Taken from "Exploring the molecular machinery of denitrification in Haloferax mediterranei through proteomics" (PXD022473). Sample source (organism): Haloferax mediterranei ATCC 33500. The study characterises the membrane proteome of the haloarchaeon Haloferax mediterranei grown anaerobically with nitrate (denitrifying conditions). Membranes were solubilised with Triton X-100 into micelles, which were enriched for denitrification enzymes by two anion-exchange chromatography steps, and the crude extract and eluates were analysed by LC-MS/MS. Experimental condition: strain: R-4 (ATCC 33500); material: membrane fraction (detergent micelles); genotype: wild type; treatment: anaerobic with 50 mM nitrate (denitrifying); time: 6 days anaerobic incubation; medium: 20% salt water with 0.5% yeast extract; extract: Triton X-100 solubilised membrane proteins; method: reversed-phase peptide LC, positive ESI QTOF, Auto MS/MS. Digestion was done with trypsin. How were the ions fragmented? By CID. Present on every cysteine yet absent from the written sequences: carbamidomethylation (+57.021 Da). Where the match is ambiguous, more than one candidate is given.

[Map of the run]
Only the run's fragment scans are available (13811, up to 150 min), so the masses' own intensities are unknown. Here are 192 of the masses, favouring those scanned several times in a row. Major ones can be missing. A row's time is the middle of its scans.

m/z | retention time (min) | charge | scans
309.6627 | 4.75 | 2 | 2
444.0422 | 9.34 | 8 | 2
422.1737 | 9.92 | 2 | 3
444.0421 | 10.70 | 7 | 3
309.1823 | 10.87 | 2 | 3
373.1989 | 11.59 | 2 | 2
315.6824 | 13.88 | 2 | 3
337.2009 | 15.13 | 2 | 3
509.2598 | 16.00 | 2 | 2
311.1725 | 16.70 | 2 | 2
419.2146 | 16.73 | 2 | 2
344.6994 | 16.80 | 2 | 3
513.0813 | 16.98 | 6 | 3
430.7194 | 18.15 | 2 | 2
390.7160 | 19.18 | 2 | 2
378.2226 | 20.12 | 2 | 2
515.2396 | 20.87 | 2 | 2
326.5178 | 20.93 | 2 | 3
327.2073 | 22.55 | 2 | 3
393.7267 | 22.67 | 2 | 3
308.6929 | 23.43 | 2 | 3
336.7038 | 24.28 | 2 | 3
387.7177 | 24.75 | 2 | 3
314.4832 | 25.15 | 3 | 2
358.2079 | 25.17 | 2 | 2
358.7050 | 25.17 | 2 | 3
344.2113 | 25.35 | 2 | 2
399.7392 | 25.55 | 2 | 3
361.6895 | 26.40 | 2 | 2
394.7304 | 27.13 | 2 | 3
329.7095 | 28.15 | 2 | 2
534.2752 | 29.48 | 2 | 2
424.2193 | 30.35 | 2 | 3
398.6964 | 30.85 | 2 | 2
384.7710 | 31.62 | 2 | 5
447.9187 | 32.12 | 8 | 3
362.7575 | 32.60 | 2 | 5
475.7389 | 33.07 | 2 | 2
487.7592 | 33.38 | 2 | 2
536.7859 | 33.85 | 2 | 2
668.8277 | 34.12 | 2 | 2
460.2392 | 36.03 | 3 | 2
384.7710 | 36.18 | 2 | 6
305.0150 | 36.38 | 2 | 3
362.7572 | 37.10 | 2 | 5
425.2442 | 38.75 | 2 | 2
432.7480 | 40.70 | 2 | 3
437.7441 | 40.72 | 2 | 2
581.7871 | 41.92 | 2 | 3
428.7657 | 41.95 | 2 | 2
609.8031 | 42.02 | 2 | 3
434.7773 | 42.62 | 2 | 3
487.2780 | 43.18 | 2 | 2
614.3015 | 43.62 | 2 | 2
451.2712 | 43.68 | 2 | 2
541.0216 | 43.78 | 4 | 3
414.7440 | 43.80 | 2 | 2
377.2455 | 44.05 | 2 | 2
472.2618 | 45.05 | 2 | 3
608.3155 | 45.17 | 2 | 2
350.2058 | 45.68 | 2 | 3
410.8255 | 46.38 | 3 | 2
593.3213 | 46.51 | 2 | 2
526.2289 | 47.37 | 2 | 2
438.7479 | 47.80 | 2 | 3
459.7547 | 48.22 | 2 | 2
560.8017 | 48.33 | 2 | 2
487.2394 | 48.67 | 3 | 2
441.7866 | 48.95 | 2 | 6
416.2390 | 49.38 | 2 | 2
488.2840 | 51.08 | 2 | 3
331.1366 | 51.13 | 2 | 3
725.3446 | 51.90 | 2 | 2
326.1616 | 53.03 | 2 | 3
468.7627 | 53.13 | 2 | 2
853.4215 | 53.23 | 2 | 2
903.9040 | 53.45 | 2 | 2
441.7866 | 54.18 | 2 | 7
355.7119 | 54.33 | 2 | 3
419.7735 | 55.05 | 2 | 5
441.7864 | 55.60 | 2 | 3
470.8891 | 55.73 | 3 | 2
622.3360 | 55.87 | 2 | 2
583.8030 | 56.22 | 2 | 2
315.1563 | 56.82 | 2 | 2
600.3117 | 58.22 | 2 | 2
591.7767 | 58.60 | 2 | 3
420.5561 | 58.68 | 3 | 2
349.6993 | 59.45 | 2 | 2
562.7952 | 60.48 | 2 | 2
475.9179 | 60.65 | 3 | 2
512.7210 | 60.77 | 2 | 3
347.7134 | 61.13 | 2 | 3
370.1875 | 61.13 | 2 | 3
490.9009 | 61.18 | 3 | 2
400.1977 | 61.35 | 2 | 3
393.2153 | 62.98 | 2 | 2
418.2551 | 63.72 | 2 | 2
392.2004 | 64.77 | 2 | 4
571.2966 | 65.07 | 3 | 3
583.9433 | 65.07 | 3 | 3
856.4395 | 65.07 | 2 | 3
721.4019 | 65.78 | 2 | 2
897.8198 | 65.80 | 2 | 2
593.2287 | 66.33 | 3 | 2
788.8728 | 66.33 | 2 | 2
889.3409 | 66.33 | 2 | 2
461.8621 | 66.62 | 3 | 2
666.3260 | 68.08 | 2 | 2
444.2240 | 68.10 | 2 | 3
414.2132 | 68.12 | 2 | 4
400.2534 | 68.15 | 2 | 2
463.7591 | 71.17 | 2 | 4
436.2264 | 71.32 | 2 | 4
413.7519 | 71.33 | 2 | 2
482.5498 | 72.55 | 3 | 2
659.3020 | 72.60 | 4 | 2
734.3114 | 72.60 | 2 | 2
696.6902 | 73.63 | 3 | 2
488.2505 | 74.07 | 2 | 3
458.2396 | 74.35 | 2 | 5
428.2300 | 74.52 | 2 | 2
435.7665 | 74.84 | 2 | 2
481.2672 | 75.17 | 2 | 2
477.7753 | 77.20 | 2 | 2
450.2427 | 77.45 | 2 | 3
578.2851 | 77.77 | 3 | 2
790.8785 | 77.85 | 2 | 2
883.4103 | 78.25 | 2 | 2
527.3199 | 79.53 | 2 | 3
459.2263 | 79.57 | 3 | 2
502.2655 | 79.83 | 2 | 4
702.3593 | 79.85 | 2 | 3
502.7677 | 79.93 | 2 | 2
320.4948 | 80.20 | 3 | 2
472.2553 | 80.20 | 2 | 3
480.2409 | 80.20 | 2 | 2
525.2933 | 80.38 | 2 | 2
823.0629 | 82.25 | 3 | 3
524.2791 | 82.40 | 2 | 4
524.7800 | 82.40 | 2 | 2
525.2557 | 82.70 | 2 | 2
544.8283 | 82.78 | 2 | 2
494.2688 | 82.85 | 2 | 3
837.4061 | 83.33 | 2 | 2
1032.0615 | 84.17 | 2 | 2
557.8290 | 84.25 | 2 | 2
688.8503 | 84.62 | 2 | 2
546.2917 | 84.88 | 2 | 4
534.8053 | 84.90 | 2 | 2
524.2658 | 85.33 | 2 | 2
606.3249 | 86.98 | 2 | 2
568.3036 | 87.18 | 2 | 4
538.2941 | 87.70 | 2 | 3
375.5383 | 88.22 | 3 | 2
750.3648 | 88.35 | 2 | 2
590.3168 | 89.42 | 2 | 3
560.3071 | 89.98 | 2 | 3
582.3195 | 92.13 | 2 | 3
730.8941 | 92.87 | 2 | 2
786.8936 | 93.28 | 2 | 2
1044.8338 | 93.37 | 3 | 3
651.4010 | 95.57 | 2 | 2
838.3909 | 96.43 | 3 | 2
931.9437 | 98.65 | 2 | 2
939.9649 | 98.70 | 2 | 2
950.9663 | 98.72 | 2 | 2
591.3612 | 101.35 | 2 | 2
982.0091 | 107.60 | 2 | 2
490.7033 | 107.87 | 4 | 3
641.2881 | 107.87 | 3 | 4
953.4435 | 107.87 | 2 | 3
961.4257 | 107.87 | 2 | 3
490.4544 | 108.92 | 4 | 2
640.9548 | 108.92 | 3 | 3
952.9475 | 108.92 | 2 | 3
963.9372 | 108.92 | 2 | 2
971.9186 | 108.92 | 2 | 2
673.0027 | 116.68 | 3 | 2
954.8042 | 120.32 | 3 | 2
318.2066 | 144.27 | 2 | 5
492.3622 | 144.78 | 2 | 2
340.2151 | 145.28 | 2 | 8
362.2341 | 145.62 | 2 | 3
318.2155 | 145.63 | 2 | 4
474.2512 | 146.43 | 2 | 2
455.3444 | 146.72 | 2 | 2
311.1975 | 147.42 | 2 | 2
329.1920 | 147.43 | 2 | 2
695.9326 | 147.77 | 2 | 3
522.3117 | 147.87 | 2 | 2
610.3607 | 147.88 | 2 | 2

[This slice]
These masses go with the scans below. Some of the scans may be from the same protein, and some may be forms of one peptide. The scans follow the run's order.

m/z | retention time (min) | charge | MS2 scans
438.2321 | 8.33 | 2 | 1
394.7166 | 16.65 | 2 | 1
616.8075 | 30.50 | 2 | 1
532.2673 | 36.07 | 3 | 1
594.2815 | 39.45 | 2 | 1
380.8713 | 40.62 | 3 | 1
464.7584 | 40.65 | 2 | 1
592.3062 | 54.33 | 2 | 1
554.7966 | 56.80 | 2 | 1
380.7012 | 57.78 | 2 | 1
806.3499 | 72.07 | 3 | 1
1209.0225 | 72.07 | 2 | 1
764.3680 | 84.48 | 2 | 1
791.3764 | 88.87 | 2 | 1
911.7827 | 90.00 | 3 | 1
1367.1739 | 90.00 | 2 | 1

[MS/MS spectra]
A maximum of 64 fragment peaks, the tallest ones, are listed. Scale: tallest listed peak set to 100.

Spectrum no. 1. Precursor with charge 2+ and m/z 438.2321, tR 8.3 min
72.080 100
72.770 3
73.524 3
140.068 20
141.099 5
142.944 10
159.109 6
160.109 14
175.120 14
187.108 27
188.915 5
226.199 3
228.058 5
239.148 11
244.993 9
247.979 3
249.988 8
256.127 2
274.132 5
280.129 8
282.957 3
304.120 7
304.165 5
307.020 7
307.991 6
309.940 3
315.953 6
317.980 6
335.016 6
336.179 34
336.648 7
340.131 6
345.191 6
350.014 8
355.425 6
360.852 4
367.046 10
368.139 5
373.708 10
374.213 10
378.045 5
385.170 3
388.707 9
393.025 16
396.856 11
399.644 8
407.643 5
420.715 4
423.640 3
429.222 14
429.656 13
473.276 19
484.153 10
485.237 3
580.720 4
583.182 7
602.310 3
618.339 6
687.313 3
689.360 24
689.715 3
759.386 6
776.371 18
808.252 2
Sequences that fit:
1. VSSEVAQR: 0.85
Source protein: Large ribosomal subunit protein uL13 (rpl13P, I3R8A4)
Identified fragments:
72.080 100 immonium V
72.770 3 ?
73.524 3 ?
140.068 20 ?
141.099 5 ?
142.944 10 ?
159.109 6 ?
160.109 14 ?
175.120 14 y1
187.108 27 b2
188.915 5 ?
226.199 3 ?
228.058 5 ?
239.148 11 ?
244.993 9 ?
247.979 3 ?
249.988 8 ?
256.127 2 b3-H2O
274.132 5 ?
280.129 8 ?
282.957 3 ?
304.120 7 ?
304.165 5 ?
307.020 7 ?
307.991 6 ?
309.940 3 ?
315.953 6 ?
317.980 6 ?
335.016 6 ?
336.179 34 y6-H2O++
336.648 7 ?
340.131 6 ?
345.191 6 ?
350.014 8 ?
355.425 6 ?
360.852 4 ?
367.046 10 ?
368.139 5 ?
373.708 10 ?
374.213 10 y3
378.045 5 ?
385.170 3 b4-H2O
388.707 9 ?
393.025 16 ?
396.856 11 ?
399.644 8 ?
407.643 5 ?
420.715 4 ?
423.640 3 ?
429.222 14 parent-H2O++
429.656 13 ?
473.276 19 y4
484.153 10 ?
485.237 3 ?
580.720 4 ?
583.182 7 ?
602.310 3 ?
618.339 6 ?
687.313 3 ?
689.360 24 y6
689.715 3 ?
759.386 6 ?
776.371 18 ?
808.252 2 ?

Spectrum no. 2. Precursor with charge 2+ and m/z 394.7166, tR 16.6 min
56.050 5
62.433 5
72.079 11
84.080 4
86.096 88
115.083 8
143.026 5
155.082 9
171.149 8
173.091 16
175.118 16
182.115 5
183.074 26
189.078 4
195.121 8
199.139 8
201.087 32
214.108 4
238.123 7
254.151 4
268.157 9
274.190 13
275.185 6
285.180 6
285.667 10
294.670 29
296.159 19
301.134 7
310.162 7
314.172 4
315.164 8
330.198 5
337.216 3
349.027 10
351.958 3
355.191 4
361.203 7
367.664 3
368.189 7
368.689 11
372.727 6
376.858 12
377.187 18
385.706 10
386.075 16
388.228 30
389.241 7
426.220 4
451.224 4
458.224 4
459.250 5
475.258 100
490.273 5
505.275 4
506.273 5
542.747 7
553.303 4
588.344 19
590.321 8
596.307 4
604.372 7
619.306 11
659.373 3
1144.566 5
Sequences that fit:
1. EALSNVR: 0.99
Source protein: Large ribosomal subunit protein uL13 (rpl13P, I3R8A4)
Identified fragments:
56.050 5 ?
62.433 5 ?
72.079 11 immonium V
84.080 4 ?
86.096 88 immonium L/I
115.083 8 ?
143.026 5 ?
155.082 9 ?
171.149 8 ?
173.091 16 a2
175.118 16 y1
182.115 5 ?
183.074 26 b2-H2O
189.078 4 ?
195.121 8 ?
199.139 8 ?
201.087 32 b2
214.108 4 ?
238.123 7 ?
254.151 4 ?
268.157 9 ?
274.190 13 y2
275.185 6 ?
285.180 6 ?
285.667 10 y5-H2O++
294.670 29 ?
296.159 19 b3-H2O
301.134 7 ?
310.162 7 ?
314.172 4 b3
315.164 8 LSN internal
330.198 5 y6++
337.216 3 ?
349.027 10 ?
351.958 3 ?
355.191 4 ?
361.203 7 ?
367.664 3 ?
368.189 7 ?
368.689 11 ?
372.727 6 ?
376.858 12 ?
377.187 18 ?
385.706 10 parent-H2O++
386.075 16 ?
388.228 30 y3
389.241 7 ?
426.220 4 ?
451.224 4 ?
458.224 4 ?
459.250 5 ?
475.258 100 y4
490.273 5 ?
505.275 4 ?
506.273 5 ?
542.747 7 ?
553.303 4 ?
588.344 19 y5
590.321 8 ?
596.307 4 b6-H2O
604.372 7 ?
619.306 11 ?
659.373 3 y6
1144.566 5 ?

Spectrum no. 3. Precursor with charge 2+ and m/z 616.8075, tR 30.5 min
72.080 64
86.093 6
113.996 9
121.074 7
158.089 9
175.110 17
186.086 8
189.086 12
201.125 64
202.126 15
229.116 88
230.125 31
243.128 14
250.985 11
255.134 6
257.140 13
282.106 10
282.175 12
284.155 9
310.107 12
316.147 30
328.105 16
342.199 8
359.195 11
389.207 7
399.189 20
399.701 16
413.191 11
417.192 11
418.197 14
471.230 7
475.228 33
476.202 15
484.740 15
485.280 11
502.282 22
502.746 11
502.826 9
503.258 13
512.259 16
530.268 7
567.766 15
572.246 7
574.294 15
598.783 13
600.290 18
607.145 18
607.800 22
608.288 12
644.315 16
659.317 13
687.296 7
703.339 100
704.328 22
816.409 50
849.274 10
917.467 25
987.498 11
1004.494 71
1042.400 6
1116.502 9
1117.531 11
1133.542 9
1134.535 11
Sequences that fit:
1. VESTIEVNADR: 0.99
Source protein: Electron transfer flavoprotein alpha-subunit (etfA, I3R1B9)
Identified fragments:
72.080 64 immonium V
86.093 6 immonium L/I
113.996 9 ?
121.074 7 ?
158.089 9 y1-NH3
175.110 17 ?
186.086 8 NA internal
189.086 12 ST internal
201.125 64 a2
202.126 15 a2 M+1
229.116 88 b2
230.125 31 ?
243.128 14 ?
250.985 11 ?
255.134 6 ?
257.140 13 ?
282.106 10 ?
282.175 12 ?
284.155 9 ?
310.107 12 ?
316.147 30 b3
328.105 16 ?
342.199 8 IEV internal
359.195 11 ?
389.207 7 ?
399.189 20 b4-H2O
399.701 16 y7-H2O++
413.191 11 ?
417.192 11 b4
418.197 14 ?
471.230 7 ?
475.228 33 y4
476.202 15 ?
484.740 15 ?
485.280 11 ?
502.282 22 a5
502.746 11 y9++
502.826 9 ?
503.258 13 ?
512.259 16 b5-H2O
530.268 7 b5
567.766 15 ?
572.246 7 ?
574.294 15 y5
598.783 13 ?
600.290 18 ?
607.145 18 ?
607.800 22 parent-H2O++
608.288 12 parent-NH3++
644.315 16 ?
659.317 13 b6
687.296 7 ?
703.339 100 y6
704.328 22 ?
816.409 50 y7
849.274 10 ?
917.467 25 y8
987.498 11 ?
1004.494 71 y9
1042.400 6 ?
1116.502 9 y10-NH3
1117.531 11 ?
1133.542 9 y10
1134.535 11 ?

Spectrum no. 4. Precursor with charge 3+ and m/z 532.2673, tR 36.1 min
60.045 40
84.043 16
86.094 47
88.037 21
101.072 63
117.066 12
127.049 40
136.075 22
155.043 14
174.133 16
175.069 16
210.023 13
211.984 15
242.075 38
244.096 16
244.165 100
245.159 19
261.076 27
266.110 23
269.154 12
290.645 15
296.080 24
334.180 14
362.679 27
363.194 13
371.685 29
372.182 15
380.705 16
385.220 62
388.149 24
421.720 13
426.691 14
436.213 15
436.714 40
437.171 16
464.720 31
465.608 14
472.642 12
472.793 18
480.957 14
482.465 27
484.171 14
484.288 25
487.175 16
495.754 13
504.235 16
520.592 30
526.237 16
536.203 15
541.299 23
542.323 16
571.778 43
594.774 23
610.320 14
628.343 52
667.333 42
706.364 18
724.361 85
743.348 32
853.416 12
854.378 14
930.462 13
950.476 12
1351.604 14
Sequences that fit:
1. RVEVGSDQGPYYPK: 0.99
Source protein: Large ribosomal subunit protein uL13 (rpl13P, I3R8A4)
Identified fragments:
60.045 40 immonium S
84.043 16 immonium E-H2O
86.094 47 ?
88.037 21 ?
101.072 63 ?
117.066 12 ?
127.049 40 ?
136.075 22 immonium Y
155.043 14 ?
174.133 16 ?
175.069 16 ?
210.023 13 ?
211.984 15 ?
242.075 38 ?
244.096 16 ?
244.165 100 y2
245.159 19 ?
261.076 27 ?
266.110 23 ?
269.154 12 ?
290.645 15 ?
296.080 24 ?
334.180 14 y5++
362.679 27 y6++
363.194 13 ?
371.685 29 ?
372.182 15 b7++
380.705 16 ?
385.220 62 b3
388.149 24 ?
421.720 13 ?
426.691 14 ?
436.213 15 b8++
436.714 40 ?
437.171 16 ?
464.720 31 b9++
465.608 14 ?
472.642 12 ?
472.793 18 ?
480.957 14 ?
482.465 27 ?
484.171 14 ?
484.288 25 b4
487.175 16 ?
495.754 13 ?
504.235 16 b10-H2O++
520.592 30 ?
526.237 16 ?
536.203 15 ?
541.299 23 b5
542.323 16 ?
571.778 43 ?
594.774 23 b11++
610.320 14 b6-H2O
628.343 52 b6
667.333 42 y5
706.364 18 ?
724.361 85 y6
743.348 32 b7
853.416 12 b8-H2O
854.378 14 b8-NH3
930.462 13 ?
950.476 12 ?
1351.604 14 b12

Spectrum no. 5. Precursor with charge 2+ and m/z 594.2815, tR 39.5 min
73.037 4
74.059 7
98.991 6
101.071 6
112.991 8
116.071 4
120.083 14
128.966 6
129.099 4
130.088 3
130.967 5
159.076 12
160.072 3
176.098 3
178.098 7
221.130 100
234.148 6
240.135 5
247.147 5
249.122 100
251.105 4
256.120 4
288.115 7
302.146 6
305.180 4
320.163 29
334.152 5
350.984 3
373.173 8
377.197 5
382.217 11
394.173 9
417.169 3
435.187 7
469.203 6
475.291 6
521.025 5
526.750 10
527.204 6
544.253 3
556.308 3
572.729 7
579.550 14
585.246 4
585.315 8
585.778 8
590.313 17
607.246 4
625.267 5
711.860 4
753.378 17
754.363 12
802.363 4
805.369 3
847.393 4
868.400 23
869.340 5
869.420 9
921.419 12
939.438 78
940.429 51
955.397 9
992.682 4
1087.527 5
Sequences that fit: no reliable match

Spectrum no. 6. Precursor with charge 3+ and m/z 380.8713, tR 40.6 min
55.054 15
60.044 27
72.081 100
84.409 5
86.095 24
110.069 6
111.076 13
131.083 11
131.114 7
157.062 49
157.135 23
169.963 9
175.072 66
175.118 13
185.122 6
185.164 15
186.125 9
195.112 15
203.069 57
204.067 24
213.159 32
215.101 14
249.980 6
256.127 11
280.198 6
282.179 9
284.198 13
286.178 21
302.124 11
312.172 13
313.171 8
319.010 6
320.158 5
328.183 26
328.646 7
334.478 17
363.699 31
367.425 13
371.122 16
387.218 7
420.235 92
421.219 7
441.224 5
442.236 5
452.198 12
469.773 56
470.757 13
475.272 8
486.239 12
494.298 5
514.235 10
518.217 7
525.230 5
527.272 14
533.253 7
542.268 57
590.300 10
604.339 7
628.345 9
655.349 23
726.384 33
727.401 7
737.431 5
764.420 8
Sequences that fit:
1. SDVLAITEHR: 0.99
Source protein: Electron transfer flavoprotein alpha-subunit (etfA, I3R1B9)
Identified fragments:
55.054 15 ?
60.044 27 a1
72.081 100 immonium V
84.409 5 ?
86.095 24 immonium L/I
110.069 6 immonium H
111.076 13 ?
131.083 11 ?
131.114 7 ?
157.062 49 ?
157.135 23 ?
169.963 9 ?
175.072 66 a2
175.118 13 y1
185.122 6 ?
185.164 15 VL-CO internal
186.125 9 ?
195.112 15 ?
203.069 57 b2
204.067 24 ?
213.159 32 VL internal
215.101 14 DV internal
249.980 6 ?
256.127 11 ?
280.198 6 ?
282.179 9 ?
284.198 13 VLA internal
286.178 21 AIT internal
302.124 11 ?
312.172 13 ?
313.171 8 ?
319.010 6 ?
320.158 5 ?
328.183 26 y5++
328.646 7 ?
334.478 17 ?
363.699 31 y6++
367.425 13 ?
371.122 16 ?
387.218 7 ?
420.235 92 y7++
421.219 7 ?
441.224 5 y3
442.236 5 ?
452.198 12 ?
469.773 56 y8++
470.757 13 ?
475.272 8 ?
486.239 12 ?
494.298 5 ?
514.235 10 ?
518.217 7 ?
525.230 5 ?
527.272 14 ?
533.253 7 ?
542.268 57 y4
590.300 10 ?
604.339 7 ?
628.345 9 ?
655.349 23 y5
726.384 33 y6
727.401 7 ?
737.431 5 ?
764.420 8 ?

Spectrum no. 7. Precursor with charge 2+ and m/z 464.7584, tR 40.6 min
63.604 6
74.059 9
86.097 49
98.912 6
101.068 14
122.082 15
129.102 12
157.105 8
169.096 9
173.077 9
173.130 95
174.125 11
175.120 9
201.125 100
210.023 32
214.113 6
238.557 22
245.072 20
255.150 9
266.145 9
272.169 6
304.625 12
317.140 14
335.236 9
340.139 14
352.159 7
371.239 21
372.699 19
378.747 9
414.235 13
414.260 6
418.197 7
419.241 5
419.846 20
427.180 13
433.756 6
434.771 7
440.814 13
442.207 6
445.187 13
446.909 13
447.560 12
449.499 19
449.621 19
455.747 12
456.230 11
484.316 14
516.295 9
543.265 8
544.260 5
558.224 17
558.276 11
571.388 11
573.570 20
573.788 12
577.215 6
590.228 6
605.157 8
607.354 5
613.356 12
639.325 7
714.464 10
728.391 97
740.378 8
Sequences that fit:
1. TVDELVPR: 0.99
Source protein: HIT family hydrolase (hit, I3R165)
Identified fragments:
63.604 6 ?
74.059 9 a1
86.097 49 immonium L/I
98.912 6 ?
101.068 14 ?
122.082 15 ?
129.102 12 ?
157.105 8 ?
169.096 9 ?
173.077 9 ?
173.130 95 a2
174.125 11 ?
175.120 9 y1
201.125 100 b2
210.023 32 ?
214.113 6 ?
238.557 22 ?
245.072 20 ?
255.150 9 y2-NH3
266.145 9 ?
272.169 6 y2
304.625 12 ?
317.140 14 ?
335.236 9 ?
340.139 14 ?
352.159 7 ?
371.239 21 y3
372.699 19 ?
378.747 9 ?
414.235 13 y7++
414.260 6 ?
418.197 7 ?
419.241 5 ?
419.846 20 ?
427.180 13 b4-H2O
433.756 6 ?
434.771 7 ?
440.814 13 ?
442.207 6 ?
445.187 13 b4
446.909 13 ?
447.560 12 ?
449.499 19 ?
449.621 19 ?
455.747 12 parent-H2O++
456.230 11 ?
484.316 14 y4
516.295 9 ?
543.265 8 ?
544.260 5 ?
558.224 17 ?
558.276 11 b5
571.388 11 ?
573.570 20 ?
573.788 12 ?
577.215 6 ?
590.228 6 ?
605.157 8 ?
607.354 5 ?
613.356 12 y5
639.325 7 b6-H2O
714.464 10 ?
728.391 97 y6
740.378 8 ?

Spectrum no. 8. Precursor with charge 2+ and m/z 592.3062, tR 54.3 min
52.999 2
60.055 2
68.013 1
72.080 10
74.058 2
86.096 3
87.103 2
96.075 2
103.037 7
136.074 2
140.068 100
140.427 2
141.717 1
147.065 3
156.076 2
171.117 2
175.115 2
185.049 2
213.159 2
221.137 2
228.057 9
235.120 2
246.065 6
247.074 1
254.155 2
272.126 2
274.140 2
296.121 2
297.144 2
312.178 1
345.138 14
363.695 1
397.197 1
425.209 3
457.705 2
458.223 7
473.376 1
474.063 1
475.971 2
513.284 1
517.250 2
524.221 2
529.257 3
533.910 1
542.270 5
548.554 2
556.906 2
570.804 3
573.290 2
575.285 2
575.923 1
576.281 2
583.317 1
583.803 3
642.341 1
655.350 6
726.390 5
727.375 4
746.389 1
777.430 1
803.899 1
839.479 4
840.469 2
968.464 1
Relative to scan 6, this peptide measures about 43.01 Da heavier. Shared peaks include scan 6's y4, y5, y6 and y6++.
Sequences that fit:
1. (+43.01)-SDVLAITEHR: 0.90
Source protein: Electron transfer flavoprotein alpha-subunit (etfA, I3R1B9)
Identified fragments:
52.999 2 ?
60.055 2 ?
68.013 1 ?
72.080 10 immonium V
74.058 2 immonium T
86.096 3 immonium L/I
87.103 2 ?
96.075 2 ?
103.037 7 ?
136.074 2 ?
140.068 100 ?
140.427 2 ?
141.717 1 ?
147.065 3 ?
156.076 2 ?
171.117 2 ?
175.115 2 ?
185.049 2 ?
213.159 2 ?
221.137 2 ?
228.057 9 ?
235.120 2 ?
246.065 6 ?
247.074 1 ?
254.155 2 ?
272.126 2 ?
274.140 2 ?
296.121 2 ?
297.144 2 ?
312.178 1 y2
345.138 14 b3
363.695 1 y6++
397.197 1 ?
425.209 3 ?
457.705 2 ?
458.223 7 b4
473.376 1 ?
474.063 1 ?
475.971 2 ?
513.284 1 ?
517.250 2 ?
524.221 2 ?
529.257 3 b5
533.910 1 ?
542.270 5 y4
548.554 2 ?
556.906 2 ?
570.804 3 ?
573.290 2 ?
575.285 2 ?
575.923 1 ?
576.281 2 ?
583.317 1 ?
583.803 3 parent-NH3++
642.341 1 b6
655.350 6 y5
726.390 5 y6
727.375 4 ?
746.389 1 ?
777.430 1 ?
803.899 1 ?
839.479 4 y7
840.469 2 ?
968.464 1 ?

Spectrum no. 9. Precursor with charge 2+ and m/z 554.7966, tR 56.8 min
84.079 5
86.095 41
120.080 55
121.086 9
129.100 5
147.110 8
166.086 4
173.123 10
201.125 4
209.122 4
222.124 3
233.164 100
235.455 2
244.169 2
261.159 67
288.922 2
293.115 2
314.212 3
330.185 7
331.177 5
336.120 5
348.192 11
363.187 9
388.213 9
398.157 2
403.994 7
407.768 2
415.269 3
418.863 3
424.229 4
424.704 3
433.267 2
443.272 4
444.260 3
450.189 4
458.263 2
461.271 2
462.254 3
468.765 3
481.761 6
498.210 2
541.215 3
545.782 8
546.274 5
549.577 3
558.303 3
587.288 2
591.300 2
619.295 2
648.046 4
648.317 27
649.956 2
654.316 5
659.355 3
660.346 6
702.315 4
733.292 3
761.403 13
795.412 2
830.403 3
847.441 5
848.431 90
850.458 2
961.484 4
Sequences that fit:
1. FISLGEVSEK: 0.99
Source protein: Large ribosomal subunit protein uL13 (rpl13P, I3R8A4)
Identified fragments:
84.079 5 immonium K-NH3
86.095 41 immonium L/I
120.080 55 immonium F
121.086 9 ?
129.100 5 ?
147.110 8 y1
166.086 4 ?
173.123 10 ?
201.125 4 IS internal
209.122 4 ?
222.124 3 ?
233.164 100 a2
235.455 2 ?
244.169 2 ?
261.159 67 b2
288.922 2 ?
293.115 2 ?
314.212 3 ?
330.185 7 b3-H2O
331.177 5 ?
336.120 5 ?
348.192 11 b3
363.187 9 y3
388.213 9 ?
398.157 2 ?
403.994 7 ?
407.768 2 ?
415.269 3 ?
418.863 3 ?
424.229 4 ?
424.704 3 ?
433.267 2 ?
443.272 4 ?
444.260 3 ?
450.189 4 ?
458.263 2 ?
461.271 2 b4
462.254 3 y4
468.765 3 ?
481.761 6 ?
498.210 2 ?
541.215 3 ?
545.782 8 parent-H2O++
546.274 5 parent-NH3++
549.577 3 ?
558.303 3 ?
587.288 2 ?
591.300 2 y5
619.295 2 ?
648.046 4 ?
648.317 27 y6
649.956 2 ?
654.316 5 ?
659.355 3 ?
660.346 6 ?
702.315 4 ?
733.292 3 ?
761.403 13 y7
795.412 2 ?
830.403 3 ?
847.441 5 ?
848.431 90 y8
850.458 2 ?
961.484 4 ?

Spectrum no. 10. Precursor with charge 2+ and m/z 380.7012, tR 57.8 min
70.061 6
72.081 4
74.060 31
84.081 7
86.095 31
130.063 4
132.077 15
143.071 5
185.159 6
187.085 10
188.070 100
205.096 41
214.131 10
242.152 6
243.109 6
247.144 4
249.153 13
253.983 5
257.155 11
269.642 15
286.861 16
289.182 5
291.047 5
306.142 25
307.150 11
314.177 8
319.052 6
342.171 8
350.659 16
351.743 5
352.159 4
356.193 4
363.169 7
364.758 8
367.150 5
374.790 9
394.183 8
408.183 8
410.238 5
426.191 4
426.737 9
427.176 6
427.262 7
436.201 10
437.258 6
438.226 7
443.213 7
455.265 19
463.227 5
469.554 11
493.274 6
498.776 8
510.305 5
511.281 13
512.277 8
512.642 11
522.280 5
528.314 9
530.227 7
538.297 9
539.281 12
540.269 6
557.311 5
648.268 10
Sequences that fit:
1. LGANVTW: 0.90
Source protein: Large ribosomal subunit protein uL13 (rpl13P, I3R8A4)
Identified fragments:
70.061 6 ?
72.081 4 immonium V
74.060 31 immonium T
84.081 7 ?
86.095 31 immonium L/I
130.063 4 ?
132.077 15 ?
143.071 5 ?
185.159 6 ?
187.085 10 y1-H2O
188.070 100 ?
205.096 41 y1
214.131 10 ?
242.152 6 b3
243.109 6 GAN internal
247.144 4 ?
249.153 13 ?
253.983 5 ?
257.155 11 ?
269.642 15 ?
286.861 16 ?
289.182 5 ?
291.047 5 ?
306.142 25 y2
307.150 11 ?
314.177 8 ?
319.052 6 ?
342.171 8 ?
350.659 16 ?
351.743 5 ?
352.159 4 ?
356.193 4 b4
363.169 7 ?
364.758 8 ?
367.150 5 ?
374.790 9 ?
394.183 8 ?
408.183 8 ?
410.238 5 ?
426.191 4 ?
426.737 9 ?
427.176 6 ?
427.262 7 ?
436.201 10 ?
437.258 6 b5-H2O
438.226 7 b5-NH3
443.213 7 ?
455.265 19 b5
463.227 5 ?
469.554 11 ?
493.274 6 ?
498.776 8 ?
510.305 5 ?
511.281 13 ?
512.277 8 ?
512.642 11 ?
522.280 5 ?
528.314 9 ?
530.227 7 ?
538.297 9 b6-H2O
539.281 12 b6-NH3
540.269 6 ?
557.311 5 ?
648.268 10 ?

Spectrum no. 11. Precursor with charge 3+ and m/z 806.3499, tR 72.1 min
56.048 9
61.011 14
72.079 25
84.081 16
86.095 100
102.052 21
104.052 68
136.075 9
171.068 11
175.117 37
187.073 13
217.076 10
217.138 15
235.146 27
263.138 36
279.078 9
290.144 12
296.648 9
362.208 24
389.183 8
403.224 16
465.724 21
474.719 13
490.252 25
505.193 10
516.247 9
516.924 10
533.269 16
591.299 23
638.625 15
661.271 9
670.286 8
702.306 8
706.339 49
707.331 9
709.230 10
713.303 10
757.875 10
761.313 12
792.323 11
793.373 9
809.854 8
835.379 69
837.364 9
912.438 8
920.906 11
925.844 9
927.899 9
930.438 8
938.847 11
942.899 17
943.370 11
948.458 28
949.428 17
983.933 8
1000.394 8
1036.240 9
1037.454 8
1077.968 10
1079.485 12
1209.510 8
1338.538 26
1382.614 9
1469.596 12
Sequences that fit:
1. VYVGNPYDEDGEMLEDTSLDR: 0.99
Source protein: Large ribosomal subunit protein uL13 (rpl13P, I3R8A4)
Identified fragments:
56.048 9 ?
61.011 14 ?
72.079 25 immonium V
84.081 16 ?
86.095 100 immonium L/I
102.052 21 ?
104.052 68 immonium M
136.075 9 immonium Y
171.068 11 ?
175.117 37 y1
187.073 13 ?
217.076 10 ?
217.138 15 ?
235.146 27 a2
263.138 36 b2
279.078 9 ?
290.144 12 y2
296.648 9 ?
362.208 24 b3
389.183 8 ?
403.224 16 y3
465.724 21 y8-H2O++
474.719 13 ?
490.252 25 ?
505.193 10 PYDE internal
516.247 9 b5-NH3
516.924 10 ?
533.269 16 b5
591.299 23 y5
638.625 15 ?
661.271 9 ?
670.286 8 ?
702.306 8 ?
706.339 49 y6
707.331 9 ?
709.230 10 ?
713.303 10 ?
757.875 10 ?
761.313 12 ?
792.323 11 ?
793.373 9 b7
809.854 8 ?
835.379 69 y7
837.364 9 ?
912.438 8 ?
920.906 11 ?
925.844 9 ?
927.899 9 ?
930.438 8 y8-H2O
938.847 11 ?
942.899 17 y16++
943.370 11 ?
948.458 28 y8
949.428 17 ?
983.933 8 ?
1000.394 8 ?
1036.240 9 ?
1037.454 8 b9
1077.968 10 y19++
1079.485 12 y9
1209.510 8 b11
1338.538 26 b12
1382.614 9 ?
1469.596 12 b13

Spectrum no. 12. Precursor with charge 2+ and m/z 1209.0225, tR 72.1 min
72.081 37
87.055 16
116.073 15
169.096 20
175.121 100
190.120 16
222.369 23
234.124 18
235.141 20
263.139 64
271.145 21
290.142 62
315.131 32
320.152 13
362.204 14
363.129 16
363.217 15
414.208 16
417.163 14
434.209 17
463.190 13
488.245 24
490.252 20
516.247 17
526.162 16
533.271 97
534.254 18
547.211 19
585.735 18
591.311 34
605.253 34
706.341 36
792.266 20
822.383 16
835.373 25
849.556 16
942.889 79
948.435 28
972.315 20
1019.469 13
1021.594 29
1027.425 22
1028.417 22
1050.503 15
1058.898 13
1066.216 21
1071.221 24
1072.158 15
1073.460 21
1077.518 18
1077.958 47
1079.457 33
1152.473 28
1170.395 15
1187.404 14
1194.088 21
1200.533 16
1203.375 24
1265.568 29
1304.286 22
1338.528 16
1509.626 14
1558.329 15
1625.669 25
Same neutral mass as scan 11, in a different charge state and at about the same time. Recurring here: scan 11's b12, y1, y2, y5, y6, y7, y16++ and y19++.
Sequences that fit:
1. VYVGNPYDEDGEMLEDTSLDR: 0.99
Source protein: Large ribosomal subunit protein uL13 (rpl13P, I3R8A4)
Identified fragments:
72.081 37 immonium V
87.055 16 immonium N
116.073 15 ?
169.096 20 ?
175.121 100 y1
190.120 16 ?
222.369 23 ?
234.124 18 ?
235.141 20 a2
263.139 64 b2
271.145 21 ?
290.142 62 y2
315.131 32 ?
320.152 13 ?
362.204 14 b3
363.129 16 ?
363.217 15 ?
414.208 16 ?
417.163 14 ?
434.209 17 ?
463.190 13 ?
488.245 24 ?
490.252 20 y4
516.247 17 b5-NH3
526.162 16 ?
533.271 97 b5
534.254 18 ?
547.211 19 ?
585.735 18 ?
591.311 34 y5
605.253 34 ?
706.341 36 y6
792.266 20 ?
822.383 16 ?
835.373 25 y7
849.556 16 ?
942.889 79 y16++
948.435 28 ?
972.315 20 ?
1019.469 13 ?
1021.594 29 ?
1027.425 22 ?
1028.417 22 y18++
1050.503 15 ?
1058.898 13 ?
1066.216 21 ?
1071.221 24 ?
1072.158 15 ?
1073.460 21 ?
1077.518 18 ?
1077.958 47 y19++
1079.457 33 ?
1152.473 28 b10
1170.395 15 ?
1187.404 14 ?
1194.088 21 ?
1200.533 16 parent-NH3++
1203.375 24 ?
1265.568 29 y11
1304.286 22 ?
1338.528 16 b12
1509.626 14 y13
1558.329 15 ?
1625.669 25 ?

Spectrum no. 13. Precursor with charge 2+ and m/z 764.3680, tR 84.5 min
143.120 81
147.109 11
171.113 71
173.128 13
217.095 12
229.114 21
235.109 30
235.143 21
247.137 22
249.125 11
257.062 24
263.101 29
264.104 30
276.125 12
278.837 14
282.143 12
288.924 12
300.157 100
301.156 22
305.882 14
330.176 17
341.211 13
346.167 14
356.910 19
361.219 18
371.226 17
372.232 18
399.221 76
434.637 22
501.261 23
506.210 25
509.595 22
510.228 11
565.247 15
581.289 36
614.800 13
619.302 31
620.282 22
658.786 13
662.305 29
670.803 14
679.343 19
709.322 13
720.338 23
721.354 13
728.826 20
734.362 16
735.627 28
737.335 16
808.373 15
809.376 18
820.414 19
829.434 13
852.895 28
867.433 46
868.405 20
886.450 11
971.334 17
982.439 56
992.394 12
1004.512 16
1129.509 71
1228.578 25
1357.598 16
Sequences that fit:
1. AVEVFDFTLDESR: 0.99
Source protein: Electron transfer flavoprotein alpha-subunit (etfA, I3R1B9)
Identified fragments:
143.120 81 a2
147.109 11 ?
171.113 71 b2
173.128 13 ?
217.095 12 ?
229.114 21 ?
235.109 30 ?
235.143 21 ?
247.137 22 ?
249.125 11 ?
257.062 24 ?
263.101 29 FD internal
264.104 30 ?
276.125 12 ?
278.837 14 ?
282.143 12 b3-H2O
288.924 12 ?
300.157 100 b3
301.156 22 ?
305.882 14 ?
330.176 17 ?
341.211 13 ?
346.167 14 ?
356.910 19 ?
361.219 18 ?
371.226 17 a4
372.232 18 ?
399.221 76 b4
434.637 22 ?
501.261 23 ?
506.210 25 y4
509.595 22 ?
510.228 11 ?
565.247 15 ?
581.289 36 ?
614.800 13 y10++
619.302 31 y5
620.282 22 ?
658.786 13 ?
662.305 29 ?
670.803 14 y11-NH3++
679.343 19 ?
709.322 13 ?
720.338 23 y6
721.354 13 ?
728.826 20 ?
734.362 16 ?
735.627 28 ?
737.335 16 ?
808.373 15 b7
809.376 18 ?
820.414 19 ?
829.434 13 ?
852.895 28 ?
867.433 46 y7
868.405 20 ?
886.450 11 ?
971.334 17 ?
982.439 56 y8
992.394 12 ?
1004.512 16 b9-H2O
1129.509 71 y9
1228.578 25 y10
1357.598 16 y11

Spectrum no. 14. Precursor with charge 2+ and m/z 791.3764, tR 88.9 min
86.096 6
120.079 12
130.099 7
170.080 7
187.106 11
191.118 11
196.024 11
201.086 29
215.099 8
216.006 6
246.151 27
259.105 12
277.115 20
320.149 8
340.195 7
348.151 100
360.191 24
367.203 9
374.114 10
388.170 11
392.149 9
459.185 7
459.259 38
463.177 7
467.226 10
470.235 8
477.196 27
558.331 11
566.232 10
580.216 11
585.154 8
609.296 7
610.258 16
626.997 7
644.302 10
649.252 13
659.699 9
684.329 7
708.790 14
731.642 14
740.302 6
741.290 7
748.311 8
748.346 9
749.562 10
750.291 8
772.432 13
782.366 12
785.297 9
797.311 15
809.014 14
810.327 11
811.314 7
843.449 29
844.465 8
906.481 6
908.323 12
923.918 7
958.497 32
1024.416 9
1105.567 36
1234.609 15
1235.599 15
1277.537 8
Sequences that fit:
1. (+42.01)-SFAEFDADVVVNAR: 0.99
Source protein: Large ribosomal subunit protein uL13 (rpl13P, I3R8A4)
Identified fragments:
86.096 6 ?
120.079 12 immonium F
130.099 7 ?
170.080 7 ?
187.106 11 ?
191.118 11 ?
196.024 11 ?
201.086 29 AE internal
215.099 8 ?
216.006 6 ?
246.151 27 ?
259.105 12 b2-H2O
277.115 20 b2
320.149 8 ?
340.195 7 ?
348.151 100 b3
360.191 24 ?
367.203 9 ?
374.114 10 ?
388.170 11 ?
392.149 9 ?
459.185 7 b4-H2O
459.259 38 y4
463.177 7 AEFD internal
467.226 10 ?
470.235 8 ?
477.196 27 b4
558.331 11 y5
566.232 10 ?
580.216 11 ?
585.154 8 ?
609.296 7 y11-NH3++
610.258 16 ?
626.997 7 ?
644.302 10 ?
649.252 13 ?
659.699 9 ?
684.329 7 ?
708.790 14 ?
731.642 14 ?
740.302 6 ?
741.290 7 ?
748.311 8 ?
748.346 9 ?
749.562 10 ?
750.291 8 ?
772.432 13 y7
782.366 12 parent-H2O++
785.297 9 ?
797.311 15 ?
809.014 14 ?
810.327 11 b7
811.314 7 ?
843.449 29 ?
844.465 8 ?
906.481 6 ?
908.323 12 ?
923.918 7 ?
958.497 32 y9
1024.416 9 b9
1105.567 36 y10
1234.609 15 y11
1235.599 15 ?
1277.537 8 ?

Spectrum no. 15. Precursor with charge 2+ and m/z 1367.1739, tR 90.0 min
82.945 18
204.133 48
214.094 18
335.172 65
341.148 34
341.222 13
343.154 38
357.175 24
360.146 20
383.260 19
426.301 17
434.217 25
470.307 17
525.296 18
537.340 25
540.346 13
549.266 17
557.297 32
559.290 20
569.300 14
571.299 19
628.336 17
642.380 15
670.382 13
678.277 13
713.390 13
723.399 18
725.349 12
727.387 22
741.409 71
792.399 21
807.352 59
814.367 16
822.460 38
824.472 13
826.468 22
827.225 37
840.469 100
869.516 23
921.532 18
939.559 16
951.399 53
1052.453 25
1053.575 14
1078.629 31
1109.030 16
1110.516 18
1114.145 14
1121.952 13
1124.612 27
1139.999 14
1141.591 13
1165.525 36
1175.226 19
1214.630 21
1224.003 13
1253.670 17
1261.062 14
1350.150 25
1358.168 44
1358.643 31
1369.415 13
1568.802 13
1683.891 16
Sequences that fit:
1. VLAGETVAVVNAEDTVITGSEEDVMGK: 0.99
Source protein: Large ribosomal subunit protein uL13 (rpl13P, I3R8A4)
Identified fragments:
82.945 18 ?
204.133 48 y2
214.094 18 ?
335.172 65 y3
341.148 34 ?
341.222 13 b4
343.154 38 ?
357.175 24 ?
360.146 20 ?
383.260 19 ?
426.301 17 ?
434.217 25 ?
470.307 17 ?
525.296 18 ?
537.340 25 ?
540.346 13 ?
549.266 17 y5
557.297 32 ?
559.290 20 ?
569.300 14 ?
571.299 19 b6
628.336 17 ?
642.380 15 a7
670.382 13 b7
678.277 13 ?
713.390 13 ?
723.399 18 b8-H2O
725.349 12 ?
727.387 22 ?
741.409 71 b8
792.399 21 ?
807.352 59 y7
814.367 16 ?
822.460 38 b9-H2O
824.472 13 ?
826.468 22 ?
827.225 37 ?
840.469 100 b9
869.516 23 ?
921.532 18 b10-H2O
939.559 16 b10
951.399 53 y9
1052.453 25 y10
1053.575 14 b11
1078.629 31 ?
1109.030 16 ?
1110.516 18 ?
1114.145 14 ?
1121.952 13 ?
1124.612 27 b12
1139.999 14 ?
1141.591 13 ?
1165.525 36 y11
1175.226 19 ?
1214.630 21 ?
1224.003 13 ?
1253.670 17 b13
1261.062 14 ?
1350.150 25 ?
1358.168 44 parent-H2O++
1358.643 31 parent-NH3++
1369.415 13 ?
1568.802 13 b16
1683.891 16 ?

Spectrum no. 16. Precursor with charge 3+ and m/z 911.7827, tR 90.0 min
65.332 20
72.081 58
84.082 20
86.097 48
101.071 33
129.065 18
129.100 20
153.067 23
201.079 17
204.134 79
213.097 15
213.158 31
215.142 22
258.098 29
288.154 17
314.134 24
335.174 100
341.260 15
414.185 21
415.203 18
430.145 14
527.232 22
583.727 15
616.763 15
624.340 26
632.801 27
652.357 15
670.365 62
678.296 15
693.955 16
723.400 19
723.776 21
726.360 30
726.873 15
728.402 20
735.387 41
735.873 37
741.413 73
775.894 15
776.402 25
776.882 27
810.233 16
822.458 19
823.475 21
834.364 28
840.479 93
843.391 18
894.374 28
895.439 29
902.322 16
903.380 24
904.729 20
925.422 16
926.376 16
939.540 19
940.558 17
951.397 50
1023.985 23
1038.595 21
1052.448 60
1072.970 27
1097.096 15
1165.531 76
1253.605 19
Same neutral mass as scan 15, in a different charge state and at about the same time. The peaks in common include scan 15's b8, b9, b10, y2, y3, y9, y10 and y11.
Sequences that fit:
1. VLAGETVAVVNAEDTVITGSEEDVMGK: 0.90
Source protein: Large ribosomal subunit protein uL13 (rpl13P, I3R8A4)
Identified fragments:
65.332 20 ?
72.081 58 immonium V
84.082 20 ?
86.097 48 immonium L/I
101.071 33 AG-CO internal
129.065 18 AG internal
129.100 20 y1-H2O
153.067 23 ?
201.079 17 ?
204.134 79 y2
213.097 15 ?
213.158 31 b2
215.142 22 ?
258.098 29 ?
288.154 17 ?
314.134 24 ?
335.174 100 y3
341.260 15 ?
414.185 21 ?
415.203 18 ?
430.145 14 ?
527.232 22 ?
583.727 15 ?
616.763 15 ?
624.340 26 ?
632.801 27 y12++
652.357 15 b7-H2O
670.365 62 b7
678.296 15 y6
693.955 16 ?
723.400 19 b8-H2O
723.776 21 ?
726.360 30 ?
726.873 15 ?
728.402 20 ?
735.387 41 ?
735.873 37 ?
741.413 73 b8
775.894 15 ?
776.402 25 ?
776.882 27 ?
810.233 16 ?
822.458 19 b9-H2O
823.475 21 ?
834.364 28 ?
840.479 93 b9
843.391 18 ?
894.374 28 y8
895.439 29 ?
902.322 16 ?
903.380 24 ?
904.729 20 ?
925.422 16 ?
926.376 16 ?
939.540 19 b10
940.558 17 ?
951.397 50 y9
1023.985 23 y20-NH3++
1038.595 21 ?
1052.448 60 y10
1072.970 27 ?
1097.096 15 ?
1165.531 76 y11
1253.605 19 ?

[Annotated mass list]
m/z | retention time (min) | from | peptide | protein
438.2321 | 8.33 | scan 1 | VSSEVAQR | rpl13P
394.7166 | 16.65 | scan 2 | EALSNVR | rpl13P
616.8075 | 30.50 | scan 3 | VESTIEVNADR | etfA
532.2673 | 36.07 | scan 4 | RVEVGSDQGPYYPK | rpl13P
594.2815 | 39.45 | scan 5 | unknown | -
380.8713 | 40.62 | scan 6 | SDVLAITEHR | etfA
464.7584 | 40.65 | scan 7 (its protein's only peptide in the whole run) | TVDELVPR | hit (rests on one peptide)
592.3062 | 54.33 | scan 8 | (+43.01)-SDVLAITEHR | etfA
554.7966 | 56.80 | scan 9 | FISLGEVSEK | rpl13P
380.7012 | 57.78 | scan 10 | LGANVTW | rpl13P
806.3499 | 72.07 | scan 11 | VYVGNPYDEDGEMLEDTSLDR | rpl13P
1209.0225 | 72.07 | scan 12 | VYVGNPYDEDGEMLEDTSLDR | rpl13P
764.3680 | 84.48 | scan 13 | AVEVFDFTLDESR | etfA
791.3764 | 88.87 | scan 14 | (+42.01)-SFAEFDADVVVNAR | rpl13P
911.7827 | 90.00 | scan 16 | VLAGETVAVVNAEDTVITGSEEDVMGK | rpl13P
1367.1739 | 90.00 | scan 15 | VLAGETVAVVNAEDTVITGSEEDVMGK | rpl13P

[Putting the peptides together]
- Scans 1, 2, 4, 9, 10, 11, 12, 14, 15 and 16: 8 peptides of Large ribosomal subunit protein uL13 (rpl13P, I3R8A4). These scans cover residues 2-15, 22-56, 60-73, 96-123 and 129-145 of its 145 residues.
- Scans 3, 6, 8 and 13: 3 peptides of Electron transfer flavoprotein alpha-subunit (etfA, I3R1B9). These scans cover residues 2-11, 138-148 and 168-180 of its 317 residues.